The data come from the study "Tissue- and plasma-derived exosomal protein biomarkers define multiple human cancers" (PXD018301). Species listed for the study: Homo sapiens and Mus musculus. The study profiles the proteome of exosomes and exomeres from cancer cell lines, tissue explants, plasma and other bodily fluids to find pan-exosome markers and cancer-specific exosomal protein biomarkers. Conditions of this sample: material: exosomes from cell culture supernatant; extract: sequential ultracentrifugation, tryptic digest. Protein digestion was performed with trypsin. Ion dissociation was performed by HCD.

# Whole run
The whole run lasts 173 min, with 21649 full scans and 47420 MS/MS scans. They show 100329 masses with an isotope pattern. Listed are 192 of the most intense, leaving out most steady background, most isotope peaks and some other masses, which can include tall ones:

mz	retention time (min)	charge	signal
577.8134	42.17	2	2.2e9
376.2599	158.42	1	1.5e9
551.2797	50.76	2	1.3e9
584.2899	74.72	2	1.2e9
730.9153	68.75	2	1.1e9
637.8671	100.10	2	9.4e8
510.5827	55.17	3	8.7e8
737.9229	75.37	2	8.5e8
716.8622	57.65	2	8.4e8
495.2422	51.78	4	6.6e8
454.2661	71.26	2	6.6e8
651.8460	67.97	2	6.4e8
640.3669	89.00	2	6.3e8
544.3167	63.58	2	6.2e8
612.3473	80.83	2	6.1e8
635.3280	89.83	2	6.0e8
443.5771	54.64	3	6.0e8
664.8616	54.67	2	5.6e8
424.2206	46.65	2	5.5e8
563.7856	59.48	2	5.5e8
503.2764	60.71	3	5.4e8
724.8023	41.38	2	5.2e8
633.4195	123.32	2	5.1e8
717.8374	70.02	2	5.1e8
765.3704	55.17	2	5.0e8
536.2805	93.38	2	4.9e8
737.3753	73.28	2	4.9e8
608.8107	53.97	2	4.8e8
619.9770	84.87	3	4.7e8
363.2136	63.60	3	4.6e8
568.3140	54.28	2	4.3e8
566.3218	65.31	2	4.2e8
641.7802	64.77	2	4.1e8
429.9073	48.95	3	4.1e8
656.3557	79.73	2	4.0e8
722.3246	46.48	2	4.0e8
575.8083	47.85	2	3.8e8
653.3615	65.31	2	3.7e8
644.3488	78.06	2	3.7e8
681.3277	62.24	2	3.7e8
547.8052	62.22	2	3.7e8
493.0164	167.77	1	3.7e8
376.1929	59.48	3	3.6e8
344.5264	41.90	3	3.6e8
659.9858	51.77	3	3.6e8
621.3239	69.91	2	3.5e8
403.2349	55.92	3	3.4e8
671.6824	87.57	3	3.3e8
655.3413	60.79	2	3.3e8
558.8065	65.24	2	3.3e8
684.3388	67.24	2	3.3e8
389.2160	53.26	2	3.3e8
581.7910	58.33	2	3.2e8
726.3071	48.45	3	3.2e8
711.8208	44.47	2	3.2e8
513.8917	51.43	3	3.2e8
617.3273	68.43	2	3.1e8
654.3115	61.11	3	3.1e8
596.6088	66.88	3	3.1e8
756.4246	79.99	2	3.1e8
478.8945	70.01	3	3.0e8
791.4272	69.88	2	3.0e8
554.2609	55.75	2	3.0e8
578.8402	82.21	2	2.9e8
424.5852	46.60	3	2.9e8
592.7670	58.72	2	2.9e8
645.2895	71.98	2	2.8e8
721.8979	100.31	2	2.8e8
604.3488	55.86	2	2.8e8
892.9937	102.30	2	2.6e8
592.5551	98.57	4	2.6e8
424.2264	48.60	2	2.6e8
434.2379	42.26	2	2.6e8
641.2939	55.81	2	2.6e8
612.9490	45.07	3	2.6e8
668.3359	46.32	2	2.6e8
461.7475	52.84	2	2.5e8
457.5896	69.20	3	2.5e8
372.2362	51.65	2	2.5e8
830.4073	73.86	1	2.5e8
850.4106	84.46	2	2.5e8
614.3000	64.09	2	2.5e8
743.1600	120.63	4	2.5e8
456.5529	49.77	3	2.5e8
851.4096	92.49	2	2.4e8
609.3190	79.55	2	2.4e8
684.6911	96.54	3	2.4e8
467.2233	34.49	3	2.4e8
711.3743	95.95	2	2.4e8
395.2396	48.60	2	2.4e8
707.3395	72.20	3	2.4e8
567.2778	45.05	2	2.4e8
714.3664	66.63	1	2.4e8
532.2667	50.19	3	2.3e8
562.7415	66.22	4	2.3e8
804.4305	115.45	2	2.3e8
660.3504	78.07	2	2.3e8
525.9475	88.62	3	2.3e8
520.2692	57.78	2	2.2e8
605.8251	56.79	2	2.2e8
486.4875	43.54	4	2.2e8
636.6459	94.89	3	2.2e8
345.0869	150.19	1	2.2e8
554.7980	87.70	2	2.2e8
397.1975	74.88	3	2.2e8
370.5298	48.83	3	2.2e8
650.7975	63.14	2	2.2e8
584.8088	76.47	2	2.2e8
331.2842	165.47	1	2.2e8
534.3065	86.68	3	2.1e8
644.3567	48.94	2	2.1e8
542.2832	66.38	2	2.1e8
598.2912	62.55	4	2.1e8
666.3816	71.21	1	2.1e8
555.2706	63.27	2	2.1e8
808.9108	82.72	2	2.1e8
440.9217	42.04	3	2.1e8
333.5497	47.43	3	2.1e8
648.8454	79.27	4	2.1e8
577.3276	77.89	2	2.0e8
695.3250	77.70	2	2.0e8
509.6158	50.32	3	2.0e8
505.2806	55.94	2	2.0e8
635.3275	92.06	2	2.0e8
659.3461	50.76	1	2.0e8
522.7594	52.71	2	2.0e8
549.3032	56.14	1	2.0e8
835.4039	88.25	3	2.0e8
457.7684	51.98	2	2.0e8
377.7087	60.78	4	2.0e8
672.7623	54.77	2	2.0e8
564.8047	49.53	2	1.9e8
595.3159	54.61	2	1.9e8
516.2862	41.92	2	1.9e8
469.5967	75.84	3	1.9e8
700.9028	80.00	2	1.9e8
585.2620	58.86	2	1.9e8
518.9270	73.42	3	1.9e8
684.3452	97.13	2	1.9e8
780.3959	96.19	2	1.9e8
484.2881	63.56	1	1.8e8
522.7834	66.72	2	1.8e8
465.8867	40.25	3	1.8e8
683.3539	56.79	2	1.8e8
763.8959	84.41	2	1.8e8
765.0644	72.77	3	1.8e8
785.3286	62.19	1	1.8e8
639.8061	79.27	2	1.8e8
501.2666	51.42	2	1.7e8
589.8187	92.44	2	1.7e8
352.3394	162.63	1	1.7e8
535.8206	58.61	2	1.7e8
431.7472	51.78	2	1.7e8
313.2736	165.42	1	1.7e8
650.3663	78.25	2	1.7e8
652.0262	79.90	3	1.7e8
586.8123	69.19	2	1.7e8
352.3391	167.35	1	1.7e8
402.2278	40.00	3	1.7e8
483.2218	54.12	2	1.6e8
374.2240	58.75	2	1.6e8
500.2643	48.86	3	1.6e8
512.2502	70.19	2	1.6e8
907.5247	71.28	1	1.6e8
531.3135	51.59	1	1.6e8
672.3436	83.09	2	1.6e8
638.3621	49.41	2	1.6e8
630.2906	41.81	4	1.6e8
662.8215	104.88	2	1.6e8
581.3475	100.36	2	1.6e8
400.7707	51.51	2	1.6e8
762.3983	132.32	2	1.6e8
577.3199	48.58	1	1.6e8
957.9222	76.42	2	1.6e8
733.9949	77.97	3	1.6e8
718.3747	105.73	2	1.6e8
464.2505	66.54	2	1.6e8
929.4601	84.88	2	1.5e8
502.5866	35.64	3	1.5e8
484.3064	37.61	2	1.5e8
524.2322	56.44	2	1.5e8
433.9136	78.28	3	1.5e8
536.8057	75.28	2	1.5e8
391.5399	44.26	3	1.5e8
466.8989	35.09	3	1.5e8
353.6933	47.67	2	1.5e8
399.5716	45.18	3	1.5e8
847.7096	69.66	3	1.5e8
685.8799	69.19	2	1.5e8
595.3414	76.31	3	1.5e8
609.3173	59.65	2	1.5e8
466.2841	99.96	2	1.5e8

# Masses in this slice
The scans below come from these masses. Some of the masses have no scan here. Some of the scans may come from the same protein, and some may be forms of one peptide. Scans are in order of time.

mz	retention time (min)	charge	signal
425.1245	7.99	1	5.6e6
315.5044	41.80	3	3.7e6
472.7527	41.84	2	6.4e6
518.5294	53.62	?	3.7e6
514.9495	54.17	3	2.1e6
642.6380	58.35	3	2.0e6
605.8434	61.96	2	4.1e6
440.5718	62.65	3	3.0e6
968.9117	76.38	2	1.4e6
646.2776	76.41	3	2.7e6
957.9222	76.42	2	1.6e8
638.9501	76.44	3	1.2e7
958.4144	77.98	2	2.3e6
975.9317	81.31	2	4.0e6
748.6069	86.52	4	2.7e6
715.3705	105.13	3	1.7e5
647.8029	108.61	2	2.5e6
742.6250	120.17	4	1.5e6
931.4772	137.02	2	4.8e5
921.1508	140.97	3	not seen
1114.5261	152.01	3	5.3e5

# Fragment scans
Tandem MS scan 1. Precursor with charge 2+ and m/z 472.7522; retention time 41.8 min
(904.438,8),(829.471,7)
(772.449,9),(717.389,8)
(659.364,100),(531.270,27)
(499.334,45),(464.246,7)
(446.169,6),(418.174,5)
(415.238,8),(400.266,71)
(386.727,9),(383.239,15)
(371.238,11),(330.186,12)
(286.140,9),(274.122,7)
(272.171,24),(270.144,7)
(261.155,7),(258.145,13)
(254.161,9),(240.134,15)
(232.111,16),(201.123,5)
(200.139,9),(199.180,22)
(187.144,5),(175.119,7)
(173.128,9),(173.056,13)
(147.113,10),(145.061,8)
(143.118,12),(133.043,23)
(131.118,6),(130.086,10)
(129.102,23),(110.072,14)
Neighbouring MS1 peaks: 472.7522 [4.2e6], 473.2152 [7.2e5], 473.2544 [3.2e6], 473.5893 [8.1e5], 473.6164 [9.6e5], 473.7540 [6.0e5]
Call: DGLC(cam)VPRK (99%)
Peak annotations:
y1: 147.113
y3: 400.266
y4: 499.334
y5: 659.364
y5^2+: 330.186
y6: 772.449
y6^2+: 386.727
y7: 829.471
y7^2+: 415.238
b2: 173.056
b3: 286.140
b4: 446.169
y1-H2O: 129.102
y1-NH3: 130.086
y3-NH3: 383.239
a2: 145.061
a3: 258.145
a4: 418.174
int. PR: 254.161
int. LC(cam): 274.122
immonium C(cam): 133.043

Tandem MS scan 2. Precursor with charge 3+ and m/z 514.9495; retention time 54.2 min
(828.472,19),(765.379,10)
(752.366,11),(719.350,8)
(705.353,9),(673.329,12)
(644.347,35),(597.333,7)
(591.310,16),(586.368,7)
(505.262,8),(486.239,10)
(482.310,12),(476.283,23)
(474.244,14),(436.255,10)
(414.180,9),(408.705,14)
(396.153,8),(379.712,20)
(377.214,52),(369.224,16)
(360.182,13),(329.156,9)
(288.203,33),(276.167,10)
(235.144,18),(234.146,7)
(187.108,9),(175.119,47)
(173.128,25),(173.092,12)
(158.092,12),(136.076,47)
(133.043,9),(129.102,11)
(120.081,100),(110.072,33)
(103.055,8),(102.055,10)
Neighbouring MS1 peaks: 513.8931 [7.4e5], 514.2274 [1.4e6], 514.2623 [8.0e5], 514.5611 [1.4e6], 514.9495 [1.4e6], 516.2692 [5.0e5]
Call: GSRKDEILGIANNR (90%)
Peak annotations:
y1: 175.119
y4: 474.244
y6: 644.347
b6: 673.329
y1-NH3: 158.092
immonium E: 102.055
Likely co-fragmented peptide: FEHC(cam)NFNDVTTR, charge 3, m/z 513.89; its peaks: y2 276.167, y3 377.214, b3 414.180, y4 476.283, y5 591.310, y6 705.353

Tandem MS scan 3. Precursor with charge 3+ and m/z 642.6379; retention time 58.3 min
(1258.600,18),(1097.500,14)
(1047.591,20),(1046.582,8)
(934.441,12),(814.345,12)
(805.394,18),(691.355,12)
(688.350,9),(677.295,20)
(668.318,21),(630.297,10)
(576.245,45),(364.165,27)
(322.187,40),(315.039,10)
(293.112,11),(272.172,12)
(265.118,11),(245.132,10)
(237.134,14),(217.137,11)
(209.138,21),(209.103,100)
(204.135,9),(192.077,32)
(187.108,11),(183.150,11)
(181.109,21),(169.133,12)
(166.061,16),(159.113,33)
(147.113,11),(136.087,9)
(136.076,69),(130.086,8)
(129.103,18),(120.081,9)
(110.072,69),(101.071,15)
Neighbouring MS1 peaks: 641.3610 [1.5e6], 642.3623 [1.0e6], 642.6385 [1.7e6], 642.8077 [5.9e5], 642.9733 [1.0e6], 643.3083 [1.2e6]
Call: AHLMSQPLAYHTPDCNK (99%)
Peak annotations:
y1: 147.113
y3: 364.165
y5: 576.245
y6: 677.295
y7: 814.345
y11: 1258.600
b2: 209.103
b3: 322.187
b6: 668.318
y1-H2O: 129.103
y1-NH3: 130.086
a2: 181.109
int. LM-CO: 217.137
int. LM: 245.132
immonium Q: 101.071
immonium H: 110.072
immonium Y: 136.076

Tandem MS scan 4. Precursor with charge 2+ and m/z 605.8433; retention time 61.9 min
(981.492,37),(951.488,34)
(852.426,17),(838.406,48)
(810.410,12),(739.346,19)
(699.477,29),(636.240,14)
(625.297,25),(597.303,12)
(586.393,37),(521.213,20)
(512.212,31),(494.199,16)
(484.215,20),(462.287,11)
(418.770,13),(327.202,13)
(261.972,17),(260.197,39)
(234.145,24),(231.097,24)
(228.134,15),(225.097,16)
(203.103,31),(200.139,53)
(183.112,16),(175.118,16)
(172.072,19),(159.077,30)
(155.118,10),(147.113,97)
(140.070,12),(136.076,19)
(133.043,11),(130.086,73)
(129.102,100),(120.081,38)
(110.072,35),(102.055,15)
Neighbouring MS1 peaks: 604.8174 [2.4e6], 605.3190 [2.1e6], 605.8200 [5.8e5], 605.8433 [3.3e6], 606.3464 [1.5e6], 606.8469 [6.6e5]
Call: TGESHIGGVLLK (99%)
Peak annotations:
y1: 147.113
y2: 260.197
y6: 586.393
y7: 699.477
y8^2+: 418.770
y9^2+: 462.287
b2: 159.077
b5: 512.212
b6: 625.297
b9: 838.406
b10: 951.488
y1-H2O: 129.102
y1-NH3: 130.086
b5-H2O: 494.199
a5: 484.215
a6: 597.303
a9: 810.410
int. SH: 225.097
int. IGG: 228.134
int. IGGV: 327.202
immonium E: 102.055
immonium H: 110.072

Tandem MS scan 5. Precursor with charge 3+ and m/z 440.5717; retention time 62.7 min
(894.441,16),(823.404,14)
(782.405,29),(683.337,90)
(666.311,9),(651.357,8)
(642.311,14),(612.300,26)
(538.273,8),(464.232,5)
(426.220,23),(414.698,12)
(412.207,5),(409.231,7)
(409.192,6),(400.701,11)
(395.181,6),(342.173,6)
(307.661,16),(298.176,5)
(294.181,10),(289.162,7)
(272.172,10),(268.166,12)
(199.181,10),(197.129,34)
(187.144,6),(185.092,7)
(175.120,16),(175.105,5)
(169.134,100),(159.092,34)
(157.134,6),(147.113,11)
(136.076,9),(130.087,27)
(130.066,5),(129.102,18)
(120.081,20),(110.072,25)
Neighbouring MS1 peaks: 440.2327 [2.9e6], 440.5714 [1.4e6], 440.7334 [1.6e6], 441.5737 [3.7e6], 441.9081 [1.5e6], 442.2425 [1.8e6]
Call: GYRQHWVVFK (99%)
Peak annotations:
y1: 147.113
y2: 294.181
y3^2+: 197.129
b5: 642.311
b6^2+: 414.698
b7^2+: 464.232
y1-H2O: 129.102
y1-NH3: 130.087
immonium H: 110.072
immonium F: 120.081
immonium Y: 136.076
immonium W: 159.092

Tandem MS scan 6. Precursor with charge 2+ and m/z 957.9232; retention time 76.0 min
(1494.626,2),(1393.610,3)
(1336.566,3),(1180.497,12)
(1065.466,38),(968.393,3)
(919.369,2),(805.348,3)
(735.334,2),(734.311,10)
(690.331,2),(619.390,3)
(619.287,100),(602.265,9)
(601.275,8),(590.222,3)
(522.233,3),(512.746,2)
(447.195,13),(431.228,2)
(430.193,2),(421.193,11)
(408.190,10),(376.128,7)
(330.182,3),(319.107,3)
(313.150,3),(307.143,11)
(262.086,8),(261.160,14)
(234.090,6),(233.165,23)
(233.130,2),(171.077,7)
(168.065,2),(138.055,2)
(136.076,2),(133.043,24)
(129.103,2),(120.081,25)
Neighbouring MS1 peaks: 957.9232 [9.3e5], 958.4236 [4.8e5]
Call: FLC(cam)TGGVDPYADPNTC(cam)K (99%)
Peak annotations:
y2: 307.143
y3: 408.190
y5: 619.287
y6: 734.311
y7: 805.348
y9: 1065.466
y10: 1180.497
y12: 1336.566
b2: 261.160
b3: 421.193
b4: 522.233
b13: 1393.610
y1-H2O: 129.103
y5-H2O: 601.275
y5-NH3: 602.265
a2: 233.165
int. C(cam)T-CO: 234.090
int. C(cam)T: 262.086
int. PNT: 313.150
int. C(cam)TG: 319.107
int. NTC(cam): 376.128
immonium F: 120.081
immonium C(cam): 133.043
immonium Y: 136.076

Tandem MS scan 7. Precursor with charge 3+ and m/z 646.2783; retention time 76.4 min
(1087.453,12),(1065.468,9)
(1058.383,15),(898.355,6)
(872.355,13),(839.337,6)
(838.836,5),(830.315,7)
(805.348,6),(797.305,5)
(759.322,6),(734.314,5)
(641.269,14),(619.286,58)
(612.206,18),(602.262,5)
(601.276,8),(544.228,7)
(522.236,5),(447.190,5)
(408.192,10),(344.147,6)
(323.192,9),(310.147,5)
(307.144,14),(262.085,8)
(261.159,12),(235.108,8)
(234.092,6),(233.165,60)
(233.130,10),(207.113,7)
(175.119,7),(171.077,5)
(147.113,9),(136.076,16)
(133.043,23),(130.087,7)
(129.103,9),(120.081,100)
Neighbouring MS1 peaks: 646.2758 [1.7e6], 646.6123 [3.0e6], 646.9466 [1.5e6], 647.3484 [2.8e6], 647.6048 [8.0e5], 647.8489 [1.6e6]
Compared with scan 6, the neutral mass is about 21.98 Da heavier. Recurring here: that scan's b2, b4, y2, y3, y5, y6, y7 and y9.
Call: FLC(cam)TGGVDPYADPNTC(cam)K and a sodium ion in place of a proton (+21.982 Da), position not fixed by the fragments (90%)
Peak annotations:
y1: 147.113
y2: 307.144
y3: 408.192
y5: 619.286
y5^2+: 310.147
y6: 734.314
y7: 805.348
y9: 1065.468
y15^2+: 838.836
b2: 261.159
b4: 522.236
b8: 872.355
y1-H2O: 129.103
y1-NH3: 130.087
y5-H2O: 601.276
y5-NH3: 602.262
a2: 233.165
int. YA-CO: 207.113
int. C(cam)T-CO: 234.092
int. YA: 235.108
int. C(cam)T: 262.085
int. PYAD: 447.190
immonium F: 120.081
immonium C(cam): 133.043
immonium Y: 136.076
y15^2+ M+1: 839.337

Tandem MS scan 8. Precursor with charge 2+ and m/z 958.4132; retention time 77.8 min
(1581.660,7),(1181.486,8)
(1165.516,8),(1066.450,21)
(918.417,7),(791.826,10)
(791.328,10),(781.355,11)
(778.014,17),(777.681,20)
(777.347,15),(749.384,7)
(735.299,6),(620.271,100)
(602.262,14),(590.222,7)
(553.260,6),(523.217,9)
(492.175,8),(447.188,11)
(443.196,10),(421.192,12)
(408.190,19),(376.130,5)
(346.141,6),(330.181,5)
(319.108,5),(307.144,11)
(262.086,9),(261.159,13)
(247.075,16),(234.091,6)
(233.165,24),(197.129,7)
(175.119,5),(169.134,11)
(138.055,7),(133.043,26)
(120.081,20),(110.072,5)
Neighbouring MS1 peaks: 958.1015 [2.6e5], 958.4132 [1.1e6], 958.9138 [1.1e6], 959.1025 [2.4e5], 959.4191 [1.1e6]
Compared with scan 6, this peptide measures about 0.98 Da heavier. Shared peaks include scan 6's b2, b3, y2 and y3. Shifted by that mass: scan 6's y5 to 620.271, y6 to 735.299, y9 to 1066.450, y10 to 1181.486.
Call: FLC(cam)TGGVDPYADPN(deam)TC(cam)K (99%)
Peak annotations:
y2: 307.144
y3: 408.190
y4: 523.217
y5: 620.271
y6: 735.299
y9: 1066.450
y10: 1181.486
b2: 261.159
b3: 421.192
y5-H2O: 602.262
a2: 233.165
int. C(cam)T-CO: 234.091
int. C(cam)T: 262.086
int. C(cam)TG: 319.108
int. C(cam)TGG: 376.130
int. DPYA: 447.188
immonium F: 120.081
immonium C(cam): 133.043

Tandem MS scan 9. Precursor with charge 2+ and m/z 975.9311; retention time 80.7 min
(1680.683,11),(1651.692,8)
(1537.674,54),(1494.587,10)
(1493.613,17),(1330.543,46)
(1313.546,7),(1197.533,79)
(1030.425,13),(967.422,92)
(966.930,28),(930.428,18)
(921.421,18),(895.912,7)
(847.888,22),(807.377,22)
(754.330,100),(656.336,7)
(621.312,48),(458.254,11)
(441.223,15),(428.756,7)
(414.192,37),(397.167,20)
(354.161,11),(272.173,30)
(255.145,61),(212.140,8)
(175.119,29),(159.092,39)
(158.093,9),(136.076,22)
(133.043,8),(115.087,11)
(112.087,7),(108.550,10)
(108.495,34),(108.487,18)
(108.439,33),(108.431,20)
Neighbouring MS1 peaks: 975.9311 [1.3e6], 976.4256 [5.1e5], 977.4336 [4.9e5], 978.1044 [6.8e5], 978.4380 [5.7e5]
Call: no confident match

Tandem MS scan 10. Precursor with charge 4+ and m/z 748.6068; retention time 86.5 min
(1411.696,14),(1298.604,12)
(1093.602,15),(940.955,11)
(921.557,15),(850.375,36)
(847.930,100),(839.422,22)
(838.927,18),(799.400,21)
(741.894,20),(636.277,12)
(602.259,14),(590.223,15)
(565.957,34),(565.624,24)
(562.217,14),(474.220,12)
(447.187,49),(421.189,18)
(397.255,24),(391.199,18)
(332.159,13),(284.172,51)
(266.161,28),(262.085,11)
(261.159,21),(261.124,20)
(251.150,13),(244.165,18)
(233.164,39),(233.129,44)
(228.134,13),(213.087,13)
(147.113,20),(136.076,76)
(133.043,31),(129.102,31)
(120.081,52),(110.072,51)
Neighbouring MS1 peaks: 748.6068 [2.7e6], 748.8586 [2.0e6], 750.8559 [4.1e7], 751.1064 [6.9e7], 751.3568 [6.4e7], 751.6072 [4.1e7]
Call: FLC(cam)TGGVDPYADPNTC(cam)KGDSGGP(ox)LIVHK (15%); else FLC(cam)TGGVDPYADP(ox)NTC(cam)KGDSGGPLIVHK (15%); else FLC(cam)TGGVDP(ox)YADPNTC(cam)KGDSGGPLIVHK (5%); else another sequence or form (65%)
The peaks do not settle the modification site.
Peak annotations under the best match:
y1: 147.113
y2: 284.172
y16^3+: 565.957
b2: 261.159
b3: 421.189
b6: 636.277
b8: 850.375
y1-H2O: 129.102
y2-H2O: 266.161
y16-H2O^2+: 839.422
a2: 233.164
int. DP: 213.087
int. PY-CO: 233.129
int. PY: 261.124
int. C(cam)T: 262.085
int. PYA: 332.159
int. DPYA: 447.187
immonium H: 110.072
immonium F: 120.081
immonium C(cam): 133.043
immonium Y: 136.076

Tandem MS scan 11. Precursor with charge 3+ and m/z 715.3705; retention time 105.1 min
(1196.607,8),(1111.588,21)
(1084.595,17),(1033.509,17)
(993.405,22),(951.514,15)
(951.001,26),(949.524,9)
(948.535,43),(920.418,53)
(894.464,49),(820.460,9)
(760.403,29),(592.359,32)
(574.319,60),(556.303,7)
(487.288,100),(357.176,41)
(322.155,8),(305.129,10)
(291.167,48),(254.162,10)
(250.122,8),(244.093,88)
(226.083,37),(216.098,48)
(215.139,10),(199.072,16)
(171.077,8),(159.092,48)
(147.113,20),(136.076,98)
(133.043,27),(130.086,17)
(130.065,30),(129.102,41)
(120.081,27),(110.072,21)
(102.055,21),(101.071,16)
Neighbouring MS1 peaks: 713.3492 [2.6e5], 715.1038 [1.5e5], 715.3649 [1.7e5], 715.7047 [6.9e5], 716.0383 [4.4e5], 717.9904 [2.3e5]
Call: NELPRPIQYLC(cam)WSPVGSK (99%)
Peak annotations:
y1: 147.113
y3: 291.167
y5: 487.288
y6: 574.319
y7: 760.403
y8: 920.418
y9: 1033.509
y15^2+: 894.464
y16^2+: 951.001
b2: 244.093
b3: 357.176
b7: 820.460
b8: 948.535
b9: 1111.588
b9^2+: 556.303
y1-H2O: 129.102
y1-NH3: 130.086
b2-H2O: 226.083
a2: 216.098
int. PR: 254.162
int. PRPIQ: 592.359
immonium Q: 101.071
immonium E: 102.055
immonium C(cam): 133.043
immonium Y: 136.076
immonium W: 159.092

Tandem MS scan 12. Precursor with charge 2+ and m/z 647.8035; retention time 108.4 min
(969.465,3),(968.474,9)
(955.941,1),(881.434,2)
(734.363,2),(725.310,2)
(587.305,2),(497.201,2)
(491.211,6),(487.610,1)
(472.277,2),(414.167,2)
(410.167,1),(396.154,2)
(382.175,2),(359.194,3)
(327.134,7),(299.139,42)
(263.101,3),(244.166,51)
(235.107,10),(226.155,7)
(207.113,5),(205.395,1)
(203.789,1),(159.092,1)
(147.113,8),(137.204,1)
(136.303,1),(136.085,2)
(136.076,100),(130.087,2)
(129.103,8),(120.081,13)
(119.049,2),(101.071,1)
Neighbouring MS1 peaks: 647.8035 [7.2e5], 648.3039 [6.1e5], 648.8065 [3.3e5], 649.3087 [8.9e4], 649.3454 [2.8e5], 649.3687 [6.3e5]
Call: YYSFFDLDPK (99%)
Peak annotations:
y1: 147.113
y2: 244.166
y3: 359.194
y4: 472.277
y5: 587.305
y7: 881.434
y8: 968.474
b2: 327.134
b3: 414.167
y1-H2O: 129.103
y1-NH3: 130.087
y2-H2O: 226.155
b3-H2O: 396.154
a2: 299.139
int. SF-CO: 207.113
int. SF: 235.107
int. FD: 263.101
int. SFF: 382.175
int. FDLD: 491.211
int. SFFD: 497.201
immonium F: 120.081
immonium Y: 136.076

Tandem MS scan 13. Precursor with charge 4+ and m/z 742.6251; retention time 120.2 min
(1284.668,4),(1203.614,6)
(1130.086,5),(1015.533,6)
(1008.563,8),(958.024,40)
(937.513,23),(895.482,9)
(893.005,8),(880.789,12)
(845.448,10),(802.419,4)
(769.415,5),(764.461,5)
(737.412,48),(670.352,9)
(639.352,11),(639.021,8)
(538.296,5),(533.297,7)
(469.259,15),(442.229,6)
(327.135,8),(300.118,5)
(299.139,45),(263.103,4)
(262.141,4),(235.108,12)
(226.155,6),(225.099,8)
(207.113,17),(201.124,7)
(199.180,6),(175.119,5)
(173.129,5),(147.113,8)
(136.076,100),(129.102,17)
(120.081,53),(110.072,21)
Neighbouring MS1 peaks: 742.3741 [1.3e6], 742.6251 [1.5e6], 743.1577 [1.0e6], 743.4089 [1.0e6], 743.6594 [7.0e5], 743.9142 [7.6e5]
Call: YYSFFDLDPKTDPVRLTQLYEQAR picked at isotope +2 (90%)
Peak annotations:
y1: 175.119
y10^2+: 639.352
y12^2+: 737.412
y14^2+: 845.448
y16^2+: 958.024
y16^3+: 639.021
y17^2+: 1015.533
y20^3+: 802.419
b2: 327.135
a2: 299.139
int. SF-CO: 207.113
int. PK: 226.155
int. SF: 235.108
int. FD: 263.103
int. DPKT: 442.229
immonium F: 120.081
immonium Y: 136.076

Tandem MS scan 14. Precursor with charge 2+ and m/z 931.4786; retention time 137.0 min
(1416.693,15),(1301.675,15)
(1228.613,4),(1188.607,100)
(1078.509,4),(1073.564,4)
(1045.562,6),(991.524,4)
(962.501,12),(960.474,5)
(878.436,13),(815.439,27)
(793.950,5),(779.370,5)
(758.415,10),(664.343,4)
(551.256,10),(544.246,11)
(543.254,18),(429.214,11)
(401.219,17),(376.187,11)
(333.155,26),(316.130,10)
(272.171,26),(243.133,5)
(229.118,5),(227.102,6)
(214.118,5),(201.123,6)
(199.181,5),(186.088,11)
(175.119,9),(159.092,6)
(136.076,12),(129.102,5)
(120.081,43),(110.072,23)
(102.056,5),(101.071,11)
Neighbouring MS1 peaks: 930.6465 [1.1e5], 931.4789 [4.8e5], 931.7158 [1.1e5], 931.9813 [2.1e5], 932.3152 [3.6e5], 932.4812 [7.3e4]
Call: QGFIDLPEFPFGLEPR (99%)
Peak annotations:
y1: 175.119
y2: 272.171
y3: 401.219
y7: 815.439
y8: 962.501
y10: 1188.607
y11: 1301.675
y12: 1416.693
b2: 186.088
b3: 333.155
b3-NH3: 316.130
b4-NH3: 429.214
b5-H2O: 543.254
b5-NH3: 544.246
a1: 101.071
int. ID-CO: 201.123
int. PE: 227.102
int. ID: 229.118
int. LE: 243.133
int. FID: 376.187
immonium E: 102.056
immonium F: 120.081

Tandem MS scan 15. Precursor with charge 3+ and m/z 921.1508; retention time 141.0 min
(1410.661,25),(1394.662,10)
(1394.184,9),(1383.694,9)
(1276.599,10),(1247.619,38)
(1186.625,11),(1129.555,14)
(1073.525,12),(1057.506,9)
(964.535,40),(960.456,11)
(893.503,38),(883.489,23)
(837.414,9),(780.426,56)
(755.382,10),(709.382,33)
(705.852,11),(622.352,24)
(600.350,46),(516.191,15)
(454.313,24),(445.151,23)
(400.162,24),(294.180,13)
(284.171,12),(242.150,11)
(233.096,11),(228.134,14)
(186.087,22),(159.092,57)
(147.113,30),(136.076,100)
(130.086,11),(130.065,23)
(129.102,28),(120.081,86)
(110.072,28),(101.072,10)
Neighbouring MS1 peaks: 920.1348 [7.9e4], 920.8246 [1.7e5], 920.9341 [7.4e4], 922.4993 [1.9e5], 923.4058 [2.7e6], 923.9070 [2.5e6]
Call: RIAIWGWSYGGYVSSLALASGTGLFK picked at isotope +1 (90%)
Peak annotations:
y1: 147.113
y2: 294.180
y6: 622.352
y7: 709.382
y8: 780.426
y9: 893.503
y10: 964.535
b4: 454.313
b7: 883.489
b11: 1247.619
b12^2+: 705.852
b13^2+: 755.382
y1-H2O: 129.102
y1-NH3: 130.086
immonium F: 120.081
immonium Y: 136.076
immonium W: 159.092

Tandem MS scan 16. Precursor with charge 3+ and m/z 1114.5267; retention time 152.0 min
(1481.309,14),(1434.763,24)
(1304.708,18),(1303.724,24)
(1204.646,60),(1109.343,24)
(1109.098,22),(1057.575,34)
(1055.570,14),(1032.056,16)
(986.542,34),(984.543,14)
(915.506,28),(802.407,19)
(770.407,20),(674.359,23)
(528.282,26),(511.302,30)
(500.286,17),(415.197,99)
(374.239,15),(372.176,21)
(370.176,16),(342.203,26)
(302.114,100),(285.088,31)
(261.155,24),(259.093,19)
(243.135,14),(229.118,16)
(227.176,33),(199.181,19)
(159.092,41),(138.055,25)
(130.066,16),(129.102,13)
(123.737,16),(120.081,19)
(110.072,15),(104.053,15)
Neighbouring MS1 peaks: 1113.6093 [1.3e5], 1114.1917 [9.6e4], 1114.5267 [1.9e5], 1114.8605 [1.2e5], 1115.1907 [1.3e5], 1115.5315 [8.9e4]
Call: WDLLLEEIDC(cam)TEEEMMVFAALQYHINK picked at isotope +1 (99%)
Peak annotations:
y2: 261.155
y3: 374.239
y4: 511.302
y5: 674.359
y7: 915.506
y8: 986.542
y9: 1057.575
y10: 1204.646
y11: 1303.724
y12: 1434.763
b2: 302.114
b3: 415.197
b4: 528.282
b6: 770.407
y1-H2O: 129.102
a4: 500.286
int. LL-CO: 199.181
int. LL: 227.176
int. DL: 229.118
int. LE: 243.135
int. EE: 259.093
int. DLL: 342.203
int. LEE: 372.176
immonium M: 104.053
immonium H: 110.072
immonium F: 120.081
immonium W: 159.092

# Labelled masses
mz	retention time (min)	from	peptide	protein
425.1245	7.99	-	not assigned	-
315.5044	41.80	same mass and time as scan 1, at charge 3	DGLC(cam)VPRK	APOM
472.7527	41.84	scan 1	DGLC(cam)VPRK	APOM
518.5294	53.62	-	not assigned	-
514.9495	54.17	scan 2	GSRKDEILGIANNR	FERMT3
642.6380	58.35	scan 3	AHLMSQPLAYHTPDCNK	BHMT
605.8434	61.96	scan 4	TGESHIGGVLLK	FERMT3
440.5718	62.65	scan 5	GYRQHWVVFK	FERMT3
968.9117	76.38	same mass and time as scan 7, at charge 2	FLC(cam)TGGVDPYADPNTC(cam)K plus a sodium ion in place of a proton (+21.982 Da), site not determined	Cfb
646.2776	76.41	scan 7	FLC(cam)TGGVDPYADPNTC(cam)K and a sodium ion in place of a proton (+21.982 Da), position not fixed by the fragments	Cfb
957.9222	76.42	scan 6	FLC(cam)TGGVDPYADPNTC(cam)K	Cfb
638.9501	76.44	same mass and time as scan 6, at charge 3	FLC(cam)TGGVDPYADPNTC(cam)K	Cfb
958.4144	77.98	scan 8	FLC(cam)TGGVDPYADPN(deam)TC(cam)K	Cfb
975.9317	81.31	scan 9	not assigned	-
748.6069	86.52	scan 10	FLC(cam)TGGVDPYADPNTC(cam)KGDSGGP(ox)LIVHK (only a guess)	Cfb, if the peptide is right
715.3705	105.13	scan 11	NELPRPIQYLC(cam)WSPVGSK	FAP
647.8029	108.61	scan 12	YYSFFDLDPK	FERMT3
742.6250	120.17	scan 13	YYSFFDLDPKTDPVRLTQLYEQAR picked at isotope +2	FERMT3
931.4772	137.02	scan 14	QGFIDLPEFPFGLEPR	BHMT
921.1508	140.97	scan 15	RIAIWGWSYGGYVSSLALASGTGLFK picked at isotope +1	FAP
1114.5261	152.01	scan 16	WDLLLEEIDC(cam)TEEEMMVFAALQYHINK picked at isotope +1	FERMT3

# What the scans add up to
- Scans 2, 4, 5, 12, 13 and 16: 6 peptides of Fermitin family homolog 3 (FERMT3, Q86UX7). These scans cover residues 37-48, 253-303, 372-381 and 564-577 of its 667 residues.
- Scans 3 and 14: 2 peptides of Betaine--homocysteine S-methyltransferase 1 (BHMT, Q93088). These scans cover residues 242-274 of its 406 residues.
- Scans 11 and 15: 2 peptides of Prolyl endopeptidase FAP (FAP, Q12884). These scans cover residues 144-161 and 617-642 of its 760 residues.